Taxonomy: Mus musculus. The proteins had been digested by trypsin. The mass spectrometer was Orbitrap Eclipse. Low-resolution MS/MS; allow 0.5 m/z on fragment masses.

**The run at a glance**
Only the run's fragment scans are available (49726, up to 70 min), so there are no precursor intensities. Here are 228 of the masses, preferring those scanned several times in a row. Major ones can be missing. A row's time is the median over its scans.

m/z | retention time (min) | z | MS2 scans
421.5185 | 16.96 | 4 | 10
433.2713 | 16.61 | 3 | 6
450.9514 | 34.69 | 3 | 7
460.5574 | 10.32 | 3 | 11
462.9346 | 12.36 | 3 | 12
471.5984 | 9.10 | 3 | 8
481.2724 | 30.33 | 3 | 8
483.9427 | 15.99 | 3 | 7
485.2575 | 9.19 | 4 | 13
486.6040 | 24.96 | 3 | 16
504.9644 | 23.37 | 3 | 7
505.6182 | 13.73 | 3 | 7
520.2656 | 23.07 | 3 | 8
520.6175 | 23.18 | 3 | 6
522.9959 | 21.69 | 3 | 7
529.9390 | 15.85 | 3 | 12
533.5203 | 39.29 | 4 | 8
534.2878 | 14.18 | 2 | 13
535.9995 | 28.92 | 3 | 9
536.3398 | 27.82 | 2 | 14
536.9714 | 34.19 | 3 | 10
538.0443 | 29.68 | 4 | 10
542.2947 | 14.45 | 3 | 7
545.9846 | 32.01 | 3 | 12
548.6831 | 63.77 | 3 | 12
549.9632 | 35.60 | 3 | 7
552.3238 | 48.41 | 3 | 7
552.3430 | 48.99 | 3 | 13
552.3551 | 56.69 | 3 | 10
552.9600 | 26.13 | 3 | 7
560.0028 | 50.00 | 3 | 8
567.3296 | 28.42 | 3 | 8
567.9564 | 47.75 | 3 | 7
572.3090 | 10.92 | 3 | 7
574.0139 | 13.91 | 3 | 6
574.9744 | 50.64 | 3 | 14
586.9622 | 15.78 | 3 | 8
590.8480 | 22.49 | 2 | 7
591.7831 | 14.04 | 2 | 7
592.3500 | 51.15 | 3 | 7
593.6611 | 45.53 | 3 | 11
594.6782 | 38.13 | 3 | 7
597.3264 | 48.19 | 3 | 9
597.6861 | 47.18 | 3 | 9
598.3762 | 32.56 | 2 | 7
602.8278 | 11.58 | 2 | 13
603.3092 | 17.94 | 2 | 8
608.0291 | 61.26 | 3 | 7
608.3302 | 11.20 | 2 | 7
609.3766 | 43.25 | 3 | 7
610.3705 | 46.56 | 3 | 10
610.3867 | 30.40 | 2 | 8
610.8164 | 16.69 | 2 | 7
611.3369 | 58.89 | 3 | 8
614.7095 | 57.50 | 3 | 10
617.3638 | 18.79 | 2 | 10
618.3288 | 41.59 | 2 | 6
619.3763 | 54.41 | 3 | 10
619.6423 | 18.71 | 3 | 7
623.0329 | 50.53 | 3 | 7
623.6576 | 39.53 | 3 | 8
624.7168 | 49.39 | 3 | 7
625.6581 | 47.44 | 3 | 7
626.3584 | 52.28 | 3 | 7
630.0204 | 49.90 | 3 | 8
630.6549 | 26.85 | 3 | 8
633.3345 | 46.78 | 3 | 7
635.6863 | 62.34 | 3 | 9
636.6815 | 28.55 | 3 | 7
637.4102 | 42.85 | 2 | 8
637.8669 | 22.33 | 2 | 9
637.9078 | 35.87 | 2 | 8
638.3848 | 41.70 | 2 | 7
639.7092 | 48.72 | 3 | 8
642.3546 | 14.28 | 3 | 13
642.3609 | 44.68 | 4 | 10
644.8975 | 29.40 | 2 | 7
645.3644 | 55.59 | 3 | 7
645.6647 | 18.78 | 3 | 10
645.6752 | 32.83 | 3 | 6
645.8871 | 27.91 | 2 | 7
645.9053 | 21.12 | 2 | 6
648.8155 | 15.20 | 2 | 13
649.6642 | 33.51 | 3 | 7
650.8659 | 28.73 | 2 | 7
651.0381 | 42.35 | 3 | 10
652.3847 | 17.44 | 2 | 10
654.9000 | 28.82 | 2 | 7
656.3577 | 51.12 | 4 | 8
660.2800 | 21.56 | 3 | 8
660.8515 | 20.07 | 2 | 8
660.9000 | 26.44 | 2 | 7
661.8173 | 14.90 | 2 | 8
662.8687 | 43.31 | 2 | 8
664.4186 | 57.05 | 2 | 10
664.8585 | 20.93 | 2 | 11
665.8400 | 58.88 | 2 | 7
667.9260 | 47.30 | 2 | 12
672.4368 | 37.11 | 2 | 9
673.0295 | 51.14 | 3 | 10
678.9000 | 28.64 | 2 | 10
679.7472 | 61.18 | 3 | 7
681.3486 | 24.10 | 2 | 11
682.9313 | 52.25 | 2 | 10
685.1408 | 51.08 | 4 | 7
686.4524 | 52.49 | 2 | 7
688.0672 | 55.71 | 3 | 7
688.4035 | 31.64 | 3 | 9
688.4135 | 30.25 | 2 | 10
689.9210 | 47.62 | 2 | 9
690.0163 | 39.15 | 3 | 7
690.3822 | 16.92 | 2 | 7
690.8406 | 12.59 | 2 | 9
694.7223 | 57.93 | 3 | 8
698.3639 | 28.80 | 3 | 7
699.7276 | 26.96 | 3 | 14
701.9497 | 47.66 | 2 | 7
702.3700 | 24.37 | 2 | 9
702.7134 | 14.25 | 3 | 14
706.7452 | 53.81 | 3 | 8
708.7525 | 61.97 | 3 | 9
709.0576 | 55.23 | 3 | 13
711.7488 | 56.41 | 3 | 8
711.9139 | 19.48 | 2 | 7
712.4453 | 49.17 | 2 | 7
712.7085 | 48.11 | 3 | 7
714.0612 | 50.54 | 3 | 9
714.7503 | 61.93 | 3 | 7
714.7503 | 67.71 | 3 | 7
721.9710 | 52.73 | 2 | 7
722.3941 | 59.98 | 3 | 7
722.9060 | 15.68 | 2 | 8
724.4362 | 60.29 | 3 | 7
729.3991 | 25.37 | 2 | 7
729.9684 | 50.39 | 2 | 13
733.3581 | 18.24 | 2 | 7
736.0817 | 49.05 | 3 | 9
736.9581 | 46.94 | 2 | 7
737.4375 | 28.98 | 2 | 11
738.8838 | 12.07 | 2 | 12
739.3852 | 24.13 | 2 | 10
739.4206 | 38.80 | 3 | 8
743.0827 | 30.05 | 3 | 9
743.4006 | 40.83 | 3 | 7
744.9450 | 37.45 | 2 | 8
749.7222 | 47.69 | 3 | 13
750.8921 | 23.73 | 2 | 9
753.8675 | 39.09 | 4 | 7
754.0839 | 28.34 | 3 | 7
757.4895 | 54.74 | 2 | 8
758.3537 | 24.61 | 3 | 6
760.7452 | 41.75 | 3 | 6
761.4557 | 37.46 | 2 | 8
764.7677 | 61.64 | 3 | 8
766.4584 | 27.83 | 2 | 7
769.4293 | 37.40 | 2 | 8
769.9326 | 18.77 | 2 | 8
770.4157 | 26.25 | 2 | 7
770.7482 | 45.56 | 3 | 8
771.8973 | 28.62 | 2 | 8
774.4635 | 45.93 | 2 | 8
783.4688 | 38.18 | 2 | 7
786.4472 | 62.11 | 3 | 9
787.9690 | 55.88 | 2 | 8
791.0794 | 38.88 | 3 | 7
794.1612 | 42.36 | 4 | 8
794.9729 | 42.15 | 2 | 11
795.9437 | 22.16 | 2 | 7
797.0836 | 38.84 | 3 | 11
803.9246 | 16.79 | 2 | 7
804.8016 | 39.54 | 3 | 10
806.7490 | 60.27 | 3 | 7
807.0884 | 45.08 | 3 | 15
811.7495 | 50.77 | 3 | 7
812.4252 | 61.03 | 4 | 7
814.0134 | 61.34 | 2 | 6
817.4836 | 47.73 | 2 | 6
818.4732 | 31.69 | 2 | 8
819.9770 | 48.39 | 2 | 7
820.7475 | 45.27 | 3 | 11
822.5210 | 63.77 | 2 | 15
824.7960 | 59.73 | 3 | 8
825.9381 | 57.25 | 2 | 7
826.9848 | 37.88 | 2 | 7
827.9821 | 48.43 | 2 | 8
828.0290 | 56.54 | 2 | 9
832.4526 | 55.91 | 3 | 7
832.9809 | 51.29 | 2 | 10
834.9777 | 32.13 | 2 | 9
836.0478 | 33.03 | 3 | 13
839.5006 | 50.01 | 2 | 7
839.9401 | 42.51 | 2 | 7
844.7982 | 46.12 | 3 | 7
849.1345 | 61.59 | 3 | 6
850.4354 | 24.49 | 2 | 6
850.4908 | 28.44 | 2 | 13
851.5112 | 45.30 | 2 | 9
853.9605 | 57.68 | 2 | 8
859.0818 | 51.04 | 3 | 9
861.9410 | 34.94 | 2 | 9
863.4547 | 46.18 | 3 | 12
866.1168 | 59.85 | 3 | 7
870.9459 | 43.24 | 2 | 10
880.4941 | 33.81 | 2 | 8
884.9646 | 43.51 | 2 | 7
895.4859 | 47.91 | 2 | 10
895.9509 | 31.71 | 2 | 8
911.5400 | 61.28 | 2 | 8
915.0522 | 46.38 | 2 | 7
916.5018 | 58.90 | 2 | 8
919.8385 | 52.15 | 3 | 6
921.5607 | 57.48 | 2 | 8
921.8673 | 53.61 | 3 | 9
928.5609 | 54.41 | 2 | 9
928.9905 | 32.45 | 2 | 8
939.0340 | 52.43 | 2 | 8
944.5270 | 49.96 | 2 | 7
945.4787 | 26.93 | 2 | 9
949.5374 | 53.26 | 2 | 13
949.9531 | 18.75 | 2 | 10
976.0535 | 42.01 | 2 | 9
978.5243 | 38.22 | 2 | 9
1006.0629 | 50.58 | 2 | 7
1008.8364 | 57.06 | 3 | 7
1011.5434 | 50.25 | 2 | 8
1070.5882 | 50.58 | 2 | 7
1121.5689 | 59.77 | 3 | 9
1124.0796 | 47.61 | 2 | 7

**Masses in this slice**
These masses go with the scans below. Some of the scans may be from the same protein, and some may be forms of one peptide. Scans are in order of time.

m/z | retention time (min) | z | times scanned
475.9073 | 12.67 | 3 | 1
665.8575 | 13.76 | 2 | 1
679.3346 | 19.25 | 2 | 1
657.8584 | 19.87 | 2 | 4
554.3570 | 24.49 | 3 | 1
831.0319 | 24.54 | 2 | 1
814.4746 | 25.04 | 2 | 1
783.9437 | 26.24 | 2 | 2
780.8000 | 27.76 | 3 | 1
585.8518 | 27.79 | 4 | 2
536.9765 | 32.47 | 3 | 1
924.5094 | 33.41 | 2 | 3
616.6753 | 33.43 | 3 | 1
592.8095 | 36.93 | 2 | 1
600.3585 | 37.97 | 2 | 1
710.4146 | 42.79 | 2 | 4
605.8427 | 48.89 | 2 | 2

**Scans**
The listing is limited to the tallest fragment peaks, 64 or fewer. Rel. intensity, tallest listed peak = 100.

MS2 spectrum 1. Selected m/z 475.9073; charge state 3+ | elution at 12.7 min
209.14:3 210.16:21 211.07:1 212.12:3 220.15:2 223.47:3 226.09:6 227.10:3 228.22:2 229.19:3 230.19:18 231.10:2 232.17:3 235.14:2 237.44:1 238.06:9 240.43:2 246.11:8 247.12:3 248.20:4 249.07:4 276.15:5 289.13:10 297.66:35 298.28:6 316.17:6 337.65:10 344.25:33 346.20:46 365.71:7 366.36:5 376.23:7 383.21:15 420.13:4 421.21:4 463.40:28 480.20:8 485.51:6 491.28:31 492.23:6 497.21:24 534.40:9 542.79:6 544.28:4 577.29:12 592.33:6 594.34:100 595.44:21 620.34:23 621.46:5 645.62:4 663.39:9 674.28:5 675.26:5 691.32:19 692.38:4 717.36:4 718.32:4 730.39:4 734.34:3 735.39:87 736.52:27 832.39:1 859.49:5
Possible peptides:
1) (+229.16)-NFEDPPNHAR, secure, 99%
Explained peaks: 246.11 = y2 +AR, 383.21 = y3 +H, 497.21 = y4 +N, 594.34 = y5 +P, 297.66 = y5²⁺, 691.32 = y6 +P, 346.20 = y6²⁺, 344.25 = b1 +(+229.16)-N, 491.28 = b2 +F, 620.34 = b3 +E, 735.39 = b4 +D, 832.39 = b5 +P, 480.20 = y4-NH3, 577.29 = y5-NH3, 717.36 = b4-H2O, 592.33 = a3, 492.23 = b2 isotope, 595.44 = y5 isotope, 621.46 = b3 isotope, 692.38 = y6 isotope, 736.52 = b4 isotope

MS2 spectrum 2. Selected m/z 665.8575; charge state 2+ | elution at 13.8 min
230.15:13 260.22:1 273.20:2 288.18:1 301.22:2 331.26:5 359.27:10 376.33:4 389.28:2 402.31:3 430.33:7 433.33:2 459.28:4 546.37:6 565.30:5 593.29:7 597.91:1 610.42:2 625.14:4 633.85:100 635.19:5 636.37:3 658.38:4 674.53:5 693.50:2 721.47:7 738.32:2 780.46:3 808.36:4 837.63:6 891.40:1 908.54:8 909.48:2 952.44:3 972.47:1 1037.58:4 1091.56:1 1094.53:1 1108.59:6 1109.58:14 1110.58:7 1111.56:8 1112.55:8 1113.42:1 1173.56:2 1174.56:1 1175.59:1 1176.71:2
Possible peptides:
1) (+229.16)-EAYQSM(+15.99)K(+229.16), probable, 90%
Explained peaks: 376.33 = y1 +K(+229.16), 610.42 = y3 +SM(+15.99), 738.32 = y4 +Q, 359.27 = b1 +(+229.16)-E, 430.33 = b2 +A, 808.36 = b5 +YQS, 331.26 = a1, 402.31 = a2, 565.30 = a3, 693.50 = a4, 780.46 = a5

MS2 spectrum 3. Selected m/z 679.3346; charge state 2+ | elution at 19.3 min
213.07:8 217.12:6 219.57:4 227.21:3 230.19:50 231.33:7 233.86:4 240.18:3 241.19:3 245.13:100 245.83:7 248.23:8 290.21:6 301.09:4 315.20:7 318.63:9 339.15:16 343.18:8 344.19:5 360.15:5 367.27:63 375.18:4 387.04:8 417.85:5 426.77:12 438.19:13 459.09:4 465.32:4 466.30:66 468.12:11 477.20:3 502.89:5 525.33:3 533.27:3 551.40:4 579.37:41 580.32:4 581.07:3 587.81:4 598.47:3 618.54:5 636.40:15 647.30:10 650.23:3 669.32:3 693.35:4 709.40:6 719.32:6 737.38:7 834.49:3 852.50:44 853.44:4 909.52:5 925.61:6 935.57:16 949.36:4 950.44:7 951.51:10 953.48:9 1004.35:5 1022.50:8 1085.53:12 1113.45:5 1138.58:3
Possible peptides:
1) (+229.16)-HVLGTDTC(+57.02)PE, secure, 99%
Explained peaks: 245.13 = y2 +PE, 367.27 = b1 +(+229.16)-H, 466.30 = b2 +V, 579.37 = b3 +L, 636.40 = b4 +G, 737.38 = b5 +T, 852.50 = b6 +D, 426.77 = b6²⁺, 953.48 = b7 +T, 1113.45 = b8 +C(+57.02), 387.04 = y3-H2O, 618.54 = b4-H2O, 834.49 = b6-H2O, 935.57 = b7-H2O, 339.15 = a1, 438.19 = a2, 551.40 = a3, 1085.53 = a8, 580.32 = b3 isotope, 853.44 = b6 isotope

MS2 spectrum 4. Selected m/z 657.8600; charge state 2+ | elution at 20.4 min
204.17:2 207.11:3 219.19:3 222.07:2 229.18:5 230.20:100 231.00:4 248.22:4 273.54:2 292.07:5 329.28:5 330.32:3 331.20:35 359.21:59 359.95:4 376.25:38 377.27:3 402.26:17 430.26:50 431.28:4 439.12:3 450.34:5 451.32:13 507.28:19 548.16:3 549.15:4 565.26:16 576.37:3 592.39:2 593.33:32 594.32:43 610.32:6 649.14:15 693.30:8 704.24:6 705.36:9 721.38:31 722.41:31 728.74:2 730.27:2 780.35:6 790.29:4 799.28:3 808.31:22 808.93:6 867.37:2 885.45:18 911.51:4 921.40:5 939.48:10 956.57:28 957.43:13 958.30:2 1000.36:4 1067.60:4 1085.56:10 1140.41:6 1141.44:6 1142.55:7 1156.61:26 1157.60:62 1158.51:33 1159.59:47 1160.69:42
Compared with scan 2, the neutral mass is about 15.99 Da lighter. Recurring here: that scan's b1, b2, b5 and y1. Shifted by that mass: scan 2's y3 to 594.32, y4 to 722.41.
Possible peptides:
1) (+229.16)-EAYQSMK(+229.16), secure, 99%
Explained peaks: 376.25 = y1 +K(+229.16), 507.28 = y2 +M, 594.32 = y3 +S, 722.41 = y4 +Q, 885.45 = y5 +Y, 956.57 = y6 +A, 359.21 = b1 +(+229.16)-E, 430.26 = b2 +A, 593.33 = b3 +Y, 721.38 = b4 +Q, 808.31 = b5 +S, 939.48 = b6 +M, 576.37 = y3-H2O, 705.36 = y4-NH3, 867.37 = y5-H2O, 921.40 = b6-H2O, 331.20 = a1, 402.26 = a2, 565.26 = a3, 693.30 = a4, 911.51 = a6, 649.14 = parent-H2O²⁺, 377.27 = y1 isotope, 431.28 = b2 isotope, 957.43 = y6 isotope

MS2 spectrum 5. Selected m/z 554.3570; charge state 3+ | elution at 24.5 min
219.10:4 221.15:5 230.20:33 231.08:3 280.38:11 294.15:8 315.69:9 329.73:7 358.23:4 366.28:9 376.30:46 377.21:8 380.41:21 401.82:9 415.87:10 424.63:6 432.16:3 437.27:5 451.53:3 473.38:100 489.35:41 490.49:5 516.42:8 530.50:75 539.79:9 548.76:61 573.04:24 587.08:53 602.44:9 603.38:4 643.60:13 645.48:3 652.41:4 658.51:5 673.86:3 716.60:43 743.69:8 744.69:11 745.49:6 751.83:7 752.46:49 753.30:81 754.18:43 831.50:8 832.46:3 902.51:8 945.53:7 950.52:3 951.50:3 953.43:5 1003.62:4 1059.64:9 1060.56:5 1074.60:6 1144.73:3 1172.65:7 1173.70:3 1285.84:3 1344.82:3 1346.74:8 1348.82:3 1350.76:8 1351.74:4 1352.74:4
Possible peptides:
1) (+229.16)-K(+229.16)ATADNLIK(+229.16), secure, 99%
Explained peaks: 376.30 = y1 +K(+229.16), 489.35 = y2 +I, 602.44 = y3 +L, 716.60 = y4 +N, 831.50 = y5 +D, 902.51 = y6 +A, 1003.62 = y7 +T, 1074.60 = y8 +A, 294.15 = b1²⁺ +(+229.16)-K(+229.16), 658.51 = b2 +A, 329.73 = b2²⁺, 380.41 = b3²⁺ +T, 415.87 = b4²⁺ +A, 945.53 = b5 +D, 473.38 = b5²⁺, 1059.64 = b6 +N, 530.50 = b6²⁺, 1172.65 = b7 +L, 587.08 = b7²⁺, 1285.84 = b8 +I, 643.60 = b8²⁺, 358.23 = y1-H2O, 377.21 = y1 isotope, 490.49 = y2 isotope, 603.38 = y3 isotope, 832.46 = y5 isotope, 1060.56 = b6 isotope, 1173.70 = b7 isotope

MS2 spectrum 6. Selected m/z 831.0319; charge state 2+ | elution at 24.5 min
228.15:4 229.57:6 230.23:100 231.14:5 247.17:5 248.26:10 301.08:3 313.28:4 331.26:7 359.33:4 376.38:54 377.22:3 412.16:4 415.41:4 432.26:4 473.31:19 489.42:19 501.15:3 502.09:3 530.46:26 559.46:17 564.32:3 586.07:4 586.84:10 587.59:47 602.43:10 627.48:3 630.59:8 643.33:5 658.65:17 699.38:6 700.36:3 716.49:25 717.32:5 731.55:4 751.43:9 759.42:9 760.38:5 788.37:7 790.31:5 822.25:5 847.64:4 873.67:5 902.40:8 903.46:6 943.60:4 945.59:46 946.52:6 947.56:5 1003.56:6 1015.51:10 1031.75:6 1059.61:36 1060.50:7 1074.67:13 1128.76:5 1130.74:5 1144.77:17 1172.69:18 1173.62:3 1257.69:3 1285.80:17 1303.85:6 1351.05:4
The same neutral mass as scan 5, at another charge and at about the same time. The peaks in common include scan 5's b7²⁺, b8, y1, y2, y3, y4, y7 and y8.
Possible peptides:
1) (+229.16)-K(+229.16)ATADNLIK(+229.16), secure, 99%
Explained peaks: 376.38 = y1 +K(+229.16), 489.42 = y2 +I, 602.43 = y3 +L, 716.49 = y4 +N, 1003.56 = y7 +TAD, 1074.67 = y8 +A, 587.59 = b1 +(+229.16)-K(+229.16), 658.65 = b2 +A, 759.42 = b3 +T, 945.59 = b5 +AD, 473.31 = b5²⁺, 1059.61 = b6 +N, 530.46 = b6²⁺, 1172.69 = b7 +L, 586.84 = b7²⁺, 1285.80 = b8 +I, 699.38 = y4-NH3, 559.46 = a1, 630.59 = a2, 731.55 = a3, 1144.77 = a7, 377.22 = y1 isotope, 700.36 = y4-NH3 isotope, 717.32 = y4 isotope, 760.38 = b3 isotope, 946.52 = b5 isotope, 1060.50 = b6 isotope, 1173.62 = b7 isotope

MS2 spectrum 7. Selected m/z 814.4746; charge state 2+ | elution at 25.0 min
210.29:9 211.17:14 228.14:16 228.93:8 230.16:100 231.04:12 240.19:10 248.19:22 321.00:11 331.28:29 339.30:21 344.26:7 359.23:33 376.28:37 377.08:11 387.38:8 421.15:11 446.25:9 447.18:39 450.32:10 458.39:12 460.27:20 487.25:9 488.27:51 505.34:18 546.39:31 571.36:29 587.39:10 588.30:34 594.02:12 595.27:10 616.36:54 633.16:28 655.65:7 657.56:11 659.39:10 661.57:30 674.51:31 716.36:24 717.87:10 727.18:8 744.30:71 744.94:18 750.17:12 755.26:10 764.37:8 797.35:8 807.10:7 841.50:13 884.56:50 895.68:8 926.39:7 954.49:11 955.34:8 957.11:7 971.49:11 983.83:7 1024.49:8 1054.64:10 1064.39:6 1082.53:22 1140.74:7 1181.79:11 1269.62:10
Possible peptides:
1) (+229.16)-EEQQPLQVAK(+229.16), secure, 99%
Explained peaks: 376.28 = y1 +K(+229.16), 447.18 = y2 +A, 546.39 = y3 +V, 674.51 = y4 +Q, 884.56 = y6 +PL, 1140.74 = y8 +QQ, 1269.62 = y9 +E, 359.23 = b1 +(+229.16)-E, 488.27 = b2 +E, 616.36 = b3 +Q, 744.30 = b4 +Q, 841.50 = b5 +P, 954.49 = b6 +L, 1082.53 = b7 +Q, 1181.79 = b8 +V, 331.28 = a1, 460.27 = a2, 588.30 = a3, 716.36 = a4, 377.08 = y1 isotope, 955.34 = b6 isotope

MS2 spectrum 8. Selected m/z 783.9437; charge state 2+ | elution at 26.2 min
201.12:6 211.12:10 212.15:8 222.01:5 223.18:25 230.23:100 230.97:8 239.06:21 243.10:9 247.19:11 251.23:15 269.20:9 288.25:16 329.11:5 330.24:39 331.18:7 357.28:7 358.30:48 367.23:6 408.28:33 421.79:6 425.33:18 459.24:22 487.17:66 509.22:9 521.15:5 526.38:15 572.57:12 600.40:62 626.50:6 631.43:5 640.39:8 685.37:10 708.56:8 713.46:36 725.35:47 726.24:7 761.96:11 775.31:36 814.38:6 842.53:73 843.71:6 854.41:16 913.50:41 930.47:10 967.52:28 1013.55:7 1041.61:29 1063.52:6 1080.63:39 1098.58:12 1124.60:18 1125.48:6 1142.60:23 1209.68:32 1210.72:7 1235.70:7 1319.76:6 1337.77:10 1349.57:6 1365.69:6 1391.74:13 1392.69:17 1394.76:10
Possible peptides:
1) (+229.16)-QELLEAQTHIR, secure, 99%
Explained peaks: 288.25 = y2 +IR, 425.33 = y3 +H, 526.38 = y4 +T, 725.35 = y6 +AQ, 854.41 = y7 +E, 967.52 = y8 +L, 1080.63 = y9 +L, 1209.68 = y10 +E, 358.30 = b1 +(+229.16)-Q, 487.17 = b2 +E, 600.40 = b3 +L, 713.46 = b4 +L, 842.53 = b5 +E, 913.50 = b6 +A, 1041.61 = b7 +Q, 1142.60 = b8 +T, 640.39 = b9²⁺ +H, 1392.69 = b10 +I, 408.28 = y3-NH3, 509.22 = y4-NH3, 1063.52 = y9-NH3, 1124.60 = b8-H2O, 330.24 = a1, 459.24 = a2, 685.37 = a4, 1013.55 = a7, 775.31 = parent-H2O²⁺, 726.24 = y6 isotope, 843.71 = b5 isotope, 1125.48 = b8-H2O isotope, 1210.72 = y10 isotope

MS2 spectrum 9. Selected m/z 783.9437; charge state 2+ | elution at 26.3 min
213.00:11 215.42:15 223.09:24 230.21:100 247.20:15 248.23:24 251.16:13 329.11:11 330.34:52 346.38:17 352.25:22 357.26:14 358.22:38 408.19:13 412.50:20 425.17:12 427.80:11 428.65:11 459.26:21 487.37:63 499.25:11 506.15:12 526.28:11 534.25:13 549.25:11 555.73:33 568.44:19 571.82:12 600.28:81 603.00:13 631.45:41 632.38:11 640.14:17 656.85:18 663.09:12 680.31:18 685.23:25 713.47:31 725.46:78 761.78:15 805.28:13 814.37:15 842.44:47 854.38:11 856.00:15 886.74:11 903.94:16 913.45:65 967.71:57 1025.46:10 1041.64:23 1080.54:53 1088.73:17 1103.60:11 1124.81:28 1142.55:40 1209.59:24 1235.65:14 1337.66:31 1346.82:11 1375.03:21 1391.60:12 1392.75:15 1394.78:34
Same precursor as scan 8 and at about the same time. Recurring here: that scan's b10, y3, y4, y6, y7, y8, y9 and y10.
Possible peptides:
1) (+229.16)-QELLEAQTHIR, secure, 99%
Explained peaks: 425.17 = y3 +HIR, 526.28 = y4 +T, 725.46 = y6 +AQ, 854.38 = y7 +E, 427.80 = y7²⁺, 967.71 = y8 +L, 1080.54 = y9 +L, 1209.59 = y10 +E, 358.22 = b1 +(+229.16)-Q, 487.37 = b2 +E, 600.28 = b3 +L, 713.47 = b4 +L, 842.44 = b5 +E, 913.45 = b6 +A, 1041.64 = b7 +Q, 1142.55 = b8 +T, 1392.75 = b10 +HI, 408.19 = y3-NH3, 330.34 = a1, 459.26 = a2

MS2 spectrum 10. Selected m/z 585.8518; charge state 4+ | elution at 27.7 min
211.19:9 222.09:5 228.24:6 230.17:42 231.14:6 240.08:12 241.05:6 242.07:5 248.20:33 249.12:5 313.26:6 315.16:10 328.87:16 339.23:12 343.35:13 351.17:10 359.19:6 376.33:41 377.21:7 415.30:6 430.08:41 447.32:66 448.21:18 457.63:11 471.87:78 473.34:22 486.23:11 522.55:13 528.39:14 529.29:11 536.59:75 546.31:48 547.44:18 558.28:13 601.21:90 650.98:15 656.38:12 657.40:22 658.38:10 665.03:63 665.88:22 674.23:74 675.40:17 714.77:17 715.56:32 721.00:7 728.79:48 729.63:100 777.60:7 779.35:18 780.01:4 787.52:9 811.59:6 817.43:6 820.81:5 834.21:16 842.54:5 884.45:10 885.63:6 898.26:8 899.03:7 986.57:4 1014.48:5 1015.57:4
Compared with scan 7, the neutral mass is about 712.44 Da heavier. Shared peaks include scan 7's y1, y2, y3, y4 and y6.
Possible peptides:
1) (+229.16)-LQGGK(+229.16)EEQQPLQVAK(+229.16), secure, 99%
Explained peaks: 376.33 = y1 +K(+229.16), 447.32 = y2 +A, 546.31 = y3 +V, 674.23 = y4 +Q, 787.52 = y5 +L, 884.45 = y6 +P, 343.35 = b1 +(+229.16)-L, 471.87 = b5²⁺, 536.59 = b6²⁺ +E, 601.21 = b7²⁺ +E, 665.03 = b8²⁺ +Q, 728.79 = b9²⁺ +Q, 777.60 = b10²⁺ +P, 834.21 = b11²⁺ +L, 359.19 = y1-NH3, 657.40 = y4-NH3, 315.16 = a1, 528.39 = b3 or y3-H2O, 377.21 = y1 isotope, 448.21 = y2 isotope, 547.44 = y3 isotope, 658.38 = y4-NH3 isotope, 675.40 = y4 isotope, 885.63 = y6 isotope

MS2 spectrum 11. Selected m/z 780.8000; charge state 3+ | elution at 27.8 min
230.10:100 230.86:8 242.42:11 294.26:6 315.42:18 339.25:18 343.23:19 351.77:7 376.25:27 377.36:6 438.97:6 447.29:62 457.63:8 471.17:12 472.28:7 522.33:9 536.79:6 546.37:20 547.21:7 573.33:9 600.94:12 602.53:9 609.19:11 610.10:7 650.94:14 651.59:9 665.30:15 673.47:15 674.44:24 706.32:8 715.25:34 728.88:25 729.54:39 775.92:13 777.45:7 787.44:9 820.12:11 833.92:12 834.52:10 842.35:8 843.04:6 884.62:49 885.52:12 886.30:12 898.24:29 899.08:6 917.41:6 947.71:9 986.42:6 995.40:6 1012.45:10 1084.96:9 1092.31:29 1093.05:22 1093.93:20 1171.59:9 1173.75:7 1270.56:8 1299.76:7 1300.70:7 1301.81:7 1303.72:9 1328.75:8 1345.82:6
The same neutral mass as scan 10, in a different charge state and at about the same time. Recurring here: scan 10's b10²⁺, b11²⁺, y1, y2, y3, y4, y5 and y6.
Possible peptides:
1) (+229.16)-LQGGK(+229.16)EEQQPLQVAK(+229.16), secure, 99%
Explained peaks: 376.25 = y1 +K(+229.16), 447.29 = y2 +A, 546.37 = y3 +V, 674.44 = y4 +Q, 787.44 = y5 +L, 884.62 = y6 +P, 343.23 = b1 +(+229.16)-L, 471.17 = b2 +Q, 536.79 = b6²⁺, 600.94 = b7²⁺ +E, 1328.75 = b8 +Q, 665.30 = b8²⁺, 728.88 = b9²⁺ +Q, 777.45 = b10²⁺ +P, 833.92 = b11²⁺ +L, 947.71 = b13²⁺ +QV, 898.24 = b12²⁺ or y12-H2O²⁺, 377.36 = y1 isotope, 547.21 = y3 isotope, 885.52 = y6 isotope

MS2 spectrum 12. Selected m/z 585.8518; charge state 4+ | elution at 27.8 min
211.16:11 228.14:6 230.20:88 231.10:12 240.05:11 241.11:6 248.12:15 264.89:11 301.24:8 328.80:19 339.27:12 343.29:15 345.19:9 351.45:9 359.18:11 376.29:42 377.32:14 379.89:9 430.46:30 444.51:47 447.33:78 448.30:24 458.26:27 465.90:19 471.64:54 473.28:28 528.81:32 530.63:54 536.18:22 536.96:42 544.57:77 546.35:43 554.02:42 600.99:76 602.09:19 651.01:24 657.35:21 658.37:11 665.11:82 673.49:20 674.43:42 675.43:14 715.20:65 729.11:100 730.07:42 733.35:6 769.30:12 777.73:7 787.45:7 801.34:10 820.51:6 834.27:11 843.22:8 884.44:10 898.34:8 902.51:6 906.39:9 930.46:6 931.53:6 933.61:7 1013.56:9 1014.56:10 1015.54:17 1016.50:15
Same precursor as scan 10 and at about the same time. The peaks in common include scan 10's b10²⁺, b11²⁺, y1, y2, y3, y4, y5 and y6.
Possible peptides:
1) (+229.16)-LQGGK(+229.16)EEQQPLQVAK(+229.16), secure, 99%
Explained peaks: 376.29 = y1 +K(+229.16), 447.33 = y2 +A, 546.35 = y3 +V, 674.43 = y4 +Q, 787.45 = y5 +L, 884.44 = y6 +P, 343.29 = b1 +(+229.16)-L, 600.99 = b7²⁺, 665.11 = b8²⁺ +Q, 729.11 = b9²⁺ +Q, 777.73 = b10²⁺ +P, 834.27 = b11²⁺ +L, 377.32 = y1 isotope, 448.30 = y2 isotope, 675.43 = y4 isotope

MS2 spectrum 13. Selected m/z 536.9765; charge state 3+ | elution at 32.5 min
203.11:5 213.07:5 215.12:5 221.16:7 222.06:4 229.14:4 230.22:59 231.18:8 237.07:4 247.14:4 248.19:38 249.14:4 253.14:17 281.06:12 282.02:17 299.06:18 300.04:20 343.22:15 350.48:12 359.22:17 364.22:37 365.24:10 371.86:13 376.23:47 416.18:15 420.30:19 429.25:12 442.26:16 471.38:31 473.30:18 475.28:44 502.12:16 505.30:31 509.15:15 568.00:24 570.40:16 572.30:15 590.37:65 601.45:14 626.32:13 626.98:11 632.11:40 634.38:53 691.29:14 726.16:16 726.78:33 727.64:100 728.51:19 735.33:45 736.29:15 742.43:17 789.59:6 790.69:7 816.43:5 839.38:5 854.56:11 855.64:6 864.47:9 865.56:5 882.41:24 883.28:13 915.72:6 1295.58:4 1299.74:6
Possible peptides:
1) (+229.16)-LQYTFHDVK(+229.16), secure, 99%
Explained peaks: 376.23 = y1 +K(+229.16), 475.28 = y2 +V, 590.37 = y3 +D, 727.64 = y4 +H, 364.22 = y4²⁺, 343.22 = b1 +(+229.16)-L, 471.38 = b2 +Q, 634.38 = b3 +Y, 735.33 = b4 +T, 882.41 = b5 +F, 568.00 = b7²⁺ +HD, 572.30 = y3-H2O, 864.47 = b5-H2O, 359.22 = y1-NH3 or b4-H2O²⁺, 728.51 = y4 isotope, 736.29 = b4 isotope, 865.56 = b5-H2O isotope, 883.28 = b5 isotope

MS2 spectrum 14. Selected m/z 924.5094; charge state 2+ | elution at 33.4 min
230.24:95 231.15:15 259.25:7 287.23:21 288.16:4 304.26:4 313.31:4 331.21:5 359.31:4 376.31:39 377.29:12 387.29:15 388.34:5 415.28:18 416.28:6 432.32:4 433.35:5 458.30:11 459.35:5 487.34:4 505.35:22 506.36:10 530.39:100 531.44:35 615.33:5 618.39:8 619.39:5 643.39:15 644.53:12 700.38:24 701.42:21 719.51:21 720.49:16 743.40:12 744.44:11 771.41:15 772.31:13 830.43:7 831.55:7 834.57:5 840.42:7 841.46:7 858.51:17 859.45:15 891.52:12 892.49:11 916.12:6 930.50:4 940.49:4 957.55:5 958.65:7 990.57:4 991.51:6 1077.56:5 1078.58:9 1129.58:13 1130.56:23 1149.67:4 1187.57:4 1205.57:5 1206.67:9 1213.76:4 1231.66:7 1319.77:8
Possible peptides:
1) (+229.16)-GQDLGASVGDTIEK(+229.16), secure, 99%
Explained peaks: 376.31 = y1 +K(+229.16), 505.35 = y2 +E, 618.39 = y3 +I, 719.51 = y4 +T, 834.57 = y5 +D, 891.52 = y6 +G, 990.57 = y7 +V, 1077.56 = y8 +S, 1205.57 = y10 +GA, 287.23 = b1 +(+229.16)-G, 415.28 = b2 +Q, 530.39 = b3 +D, 643.39 = b4 +L, 700.38 = b5 +G, 771.41 = b6 +A, 858.51 = b7 +S, 957.55 = b8 +V, 1129.58 = b10 +GD, 359.31 = y1-NH3, 487.34 = y2-H2O, 1130.56 = y9-H2O, 840.42 = b7-H2O, 940.49 = b8-NH3, 1213.76 = b11-NH3, 259.25 = a1, 387.29 = a2, 615.33 = a4, 743.40 = a6, 830.43 = a7, 377.29 = y1 isotope, 416.28 = b2 isotope, 506.36 = y2 isotope, 531.44 = b3 isotope

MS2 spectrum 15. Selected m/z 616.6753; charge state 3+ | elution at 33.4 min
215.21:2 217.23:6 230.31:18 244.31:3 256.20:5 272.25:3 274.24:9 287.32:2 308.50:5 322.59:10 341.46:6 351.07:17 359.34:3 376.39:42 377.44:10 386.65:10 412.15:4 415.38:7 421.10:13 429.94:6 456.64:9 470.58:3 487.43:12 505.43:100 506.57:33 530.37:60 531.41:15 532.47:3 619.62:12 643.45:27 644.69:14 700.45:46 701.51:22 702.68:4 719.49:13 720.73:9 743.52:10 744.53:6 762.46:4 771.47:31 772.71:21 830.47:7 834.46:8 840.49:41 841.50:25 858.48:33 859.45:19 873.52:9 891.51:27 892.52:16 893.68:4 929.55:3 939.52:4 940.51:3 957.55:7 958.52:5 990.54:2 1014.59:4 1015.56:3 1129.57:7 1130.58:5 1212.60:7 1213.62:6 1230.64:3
The same neutral mass as scan 14, at another charge and at about the same time. Shared peaks include scan 14's b8, b10, y1, y2, y4, y5, y6 and y7.
Possible peptides:
1) (+229.16)-GQDLGASVGDTIEK(+229.16), secure, 99%
Explained peaks: 376.39 = y1 +K(+229.16), 505.43 = y2 +E, 719.49 = y4 +TI, 834.46 = y5 +D, 891.51 = y6 +G, 990.54 = y7 +V, 287.32 = b1 +(+229.16)-G, 415.38 = b2 +Q, 530.37 = b3 +D, 643.45 = b4 +L, 700.45 = b5 +G, 771.47 = b6 +A, 858.48 = b7 +S, 429.94 = b7²⁺, 957.55 = b8 +V, 1014.59 = b9 +G, 1129.57 = b10 +D, 1230.64 = b11 +T, 359.34 = y1-NH3, 873.52 = y6-H2O, 840.49 = b7-H2O, 743.52 = a6, 377.44 = y1 isotope, 506.57 = y2 isotope, 531.41 = b3 isotope, 841.50 = b7-H2O isotope, 859.45 = b7 isotope, 892.52 = y6 isotope, 958.52 = b8 isotope, 1015.56 = b9 isotope, 1130.58 = b10 isotope

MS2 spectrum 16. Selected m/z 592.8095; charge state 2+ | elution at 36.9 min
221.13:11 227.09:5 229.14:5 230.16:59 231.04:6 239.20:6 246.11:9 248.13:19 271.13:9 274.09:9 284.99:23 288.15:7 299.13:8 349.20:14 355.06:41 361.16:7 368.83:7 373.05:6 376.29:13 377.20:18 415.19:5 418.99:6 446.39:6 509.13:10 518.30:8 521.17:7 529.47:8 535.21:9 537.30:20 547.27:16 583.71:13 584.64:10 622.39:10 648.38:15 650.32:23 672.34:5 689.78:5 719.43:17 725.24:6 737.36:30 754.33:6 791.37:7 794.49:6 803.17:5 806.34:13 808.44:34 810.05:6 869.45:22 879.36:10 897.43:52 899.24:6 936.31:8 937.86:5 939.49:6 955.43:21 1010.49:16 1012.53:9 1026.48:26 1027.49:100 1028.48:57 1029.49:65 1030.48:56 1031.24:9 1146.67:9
Possible peptides:
1) (+229.16)-FC(+57.02)LSC(+57.02)IR, secure, 99%
Explained peaks: 288.15 = y2 +IR, 535.21 = y4 +SC(+57.02), 648.38 = y5 +L, 808.44 = y6 +C(+57.02), 377.20 = b1 +(+229.16)-F, 537.30 = b2 +C(+57.02), 650.32 = b3 +L, 737.36 = b4 +S, 897.43 = b5 +C(+57.02), 1010.49 = b6 +I, 271.13 = y2-NH3, 518.30 = y4-NH3, 791.37 = y6-NH3, 719.43 = b4-H2O, 879.36 = b5-H2O, 349.20 = a1, 509.13 = a2, 622.39 = a3, 869.45 = a5, 583.71 = parent-H2O²⁺

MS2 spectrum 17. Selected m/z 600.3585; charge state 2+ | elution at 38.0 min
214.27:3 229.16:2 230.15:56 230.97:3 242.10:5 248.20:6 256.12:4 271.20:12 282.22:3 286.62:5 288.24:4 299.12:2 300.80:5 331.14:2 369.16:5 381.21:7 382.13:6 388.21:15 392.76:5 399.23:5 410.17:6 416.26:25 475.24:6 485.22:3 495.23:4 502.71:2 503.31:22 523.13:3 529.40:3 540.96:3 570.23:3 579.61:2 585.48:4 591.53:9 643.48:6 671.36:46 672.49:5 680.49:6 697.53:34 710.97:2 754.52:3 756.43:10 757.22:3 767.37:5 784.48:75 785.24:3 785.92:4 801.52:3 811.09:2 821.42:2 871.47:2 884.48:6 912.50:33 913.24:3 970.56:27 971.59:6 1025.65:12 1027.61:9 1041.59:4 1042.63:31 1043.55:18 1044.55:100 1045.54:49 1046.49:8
Possible peptides: no reliable match

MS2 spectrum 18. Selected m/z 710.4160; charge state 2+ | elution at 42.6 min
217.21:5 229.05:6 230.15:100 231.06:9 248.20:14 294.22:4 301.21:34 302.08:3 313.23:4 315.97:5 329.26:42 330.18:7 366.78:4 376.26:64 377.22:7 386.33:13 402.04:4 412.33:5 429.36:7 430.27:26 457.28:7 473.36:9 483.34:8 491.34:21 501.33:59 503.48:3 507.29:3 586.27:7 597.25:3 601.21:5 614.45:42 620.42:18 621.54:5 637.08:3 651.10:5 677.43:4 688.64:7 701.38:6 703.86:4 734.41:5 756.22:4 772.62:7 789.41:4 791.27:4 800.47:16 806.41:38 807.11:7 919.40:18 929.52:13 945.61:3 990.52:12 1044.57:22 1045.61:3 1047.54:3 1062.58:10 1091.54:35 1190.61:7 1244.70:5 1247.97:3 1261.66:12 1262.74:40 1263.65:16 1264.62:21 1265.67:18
Possible peptides:
1) (+229.16)-VTALWEDK(+229.16), secure, 99%
Explained peaks: 376.26 = y1 +K(+229.16), 491.34 = y2 +D, 620.42 = y3 +E, 806.41 = y4 +W, 919.40 = y5 +L, 990.52 = y6 +A, 1091.54 = y7 +T, 329.26 = b1 +(+229.16)-V, 430.27 = b2 +T, 501.33 = b3 +A, 614.45 = b4 +L, 800.47 = b5 +W, 929.52 = b6 +E, 1044.57 = b7 +D, 789.41 = y4-NH3, 412.33 = b2-H2O, 483.34 = b3-H2O, 301.21 = a1, 473.36 = a3, 701.38 = parent-H2O²⁺, 377.22 = y1 isotope, 621.54 = y3 isotope, 1045.61 = b7 isotope

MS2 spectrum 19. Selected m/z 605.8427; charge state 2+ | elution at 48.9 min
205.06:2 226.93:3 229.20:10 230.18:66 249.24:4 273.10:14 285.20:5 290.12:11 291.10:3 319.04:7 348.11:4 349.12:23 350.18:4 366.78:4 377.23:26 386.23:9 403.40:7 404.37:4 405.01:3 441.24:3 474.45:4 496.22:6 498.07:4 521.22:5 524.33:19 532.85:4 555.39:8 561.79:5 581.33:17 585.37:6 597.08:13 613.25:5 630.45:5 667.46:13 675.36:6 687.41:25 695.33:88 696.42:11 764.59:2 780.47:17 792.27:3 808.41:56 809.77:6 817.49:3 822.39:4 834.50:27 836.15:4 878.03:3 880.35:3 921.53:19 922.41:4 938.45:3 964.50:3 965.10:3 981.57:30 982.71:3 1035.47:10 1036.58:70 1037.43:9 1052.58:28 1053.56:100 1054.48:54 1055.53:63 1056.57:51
Possible peptides:
1) (+229.16)-FFGNILDR, secure, 99%
Explained peaks: 290.12 = y2 +DR, 630.45 = y5 +NIL, 687.41 = y6 +G, 834.50 = y7 +F, 377.23 = b1 +(+229.16)-F, 524.33 = b2 +F, 581.33 = b3 +G, 695.33 = b4 +N, 808.41 = b5 +I, 921.53 = b6 +L, 1036.58 = b7 +D, 273.10 = y2-NH3, 386.23 = y3-NH3, 613.25 = y5-NH3, 817.49 = y7-NH3, 349.12 = a1, 496.22 = a2, 780.47 = a5, 597.08 = parent-H2O²⁺, 696.42 = b4 isotope, 922.41 = b6 isotope, 1037.43 = b7 isotope

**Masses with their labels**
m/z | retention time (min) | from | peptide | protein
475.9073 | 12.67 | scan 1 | (+229.16)-NFEDPPNHAR | Dnmt1
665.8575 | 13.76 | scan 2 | (+229.16)-EAYQSM(+15.99)K(+229.16) | Dhrs11
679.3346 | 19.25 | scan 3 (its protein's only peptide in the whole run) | (+229.16)-HVLGTDTC(+57.02)PE | Predicted gene 5938 (A2AEN9) (rests on one peptide)
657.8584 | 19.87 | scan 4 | (+229.16)-EAYQSMK(+229.16) | Dhrs11
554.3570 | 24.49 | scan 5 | (+229.16)-K(+229.16)ATADNLIK(+229.16) | Eci1
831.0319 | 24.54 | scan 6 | (+229.16)-K(+229.16)ATADNLIK(+229.16) | Eci1
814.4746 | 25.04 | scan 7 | (+229.16)-EEQQPLQVAK(+229.16) | Synpo2
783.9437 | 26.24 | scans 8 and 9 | (+229.16)-QELLEAQTHIR | Dhrs11
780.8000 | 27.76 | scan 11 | (+229.16)-LQGGK(+229.16)EEQQPLQVAK(+229.16) | Synpo2
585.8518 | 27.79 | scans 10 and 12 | (+229.16)-LQGGK(+229.16)EEQQPLQVAK(+229.16) | Synpo2
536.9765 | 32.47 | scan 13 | (+229.16)-LQYTFHDVK(+229.16) | Dnmt1
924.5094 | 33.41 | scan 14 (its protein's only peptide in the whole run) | (+229.16)-GQDLGASVGDTIEK(+229.16) | Pnp2 (rests on one peptide)
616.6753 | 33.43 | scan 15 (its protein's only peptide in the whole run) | (+229.16)-GQDLGASVGDTIEK(+229.16) | Pnp2 (rests on one peptide)
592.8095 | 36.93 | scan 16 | (+229.16)-FC(+57.02)LSC(+57.02)IR | Dnmt1
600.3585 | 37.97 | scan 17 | not assigned | -
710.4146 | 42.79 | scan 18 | (+229.16)-VTALWEDK(+229.16) | Dnmt1
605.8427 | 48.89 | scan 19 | (+229.16)-FFGNILDR | Dnmt1

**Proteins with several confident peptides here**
- Scans 1, 13, 16, 18 and 19: 5 peptides of DNA (cytosine-5)-methyltransferase 1 (Dnmt1, P13864). These scans cover residues 782-789, 896-902, 1098-1107, 1458-1466 and 1567-1574 of its 1620 residues.
- Scans 2, 4, 8 and 9: 2 peptides of Dehydrogenase/reductase SDR family member 11 (Dhrs11, Q3U0B3). These scans cover residues 131-137 and 182-192 of its 260 residues.
- Scans 7, 10, 11 and 12: 2 peptides of Synaptopodin-2 (Synpo2, Q91YE8). These scans cover residues 21-35 of its 1087 residues.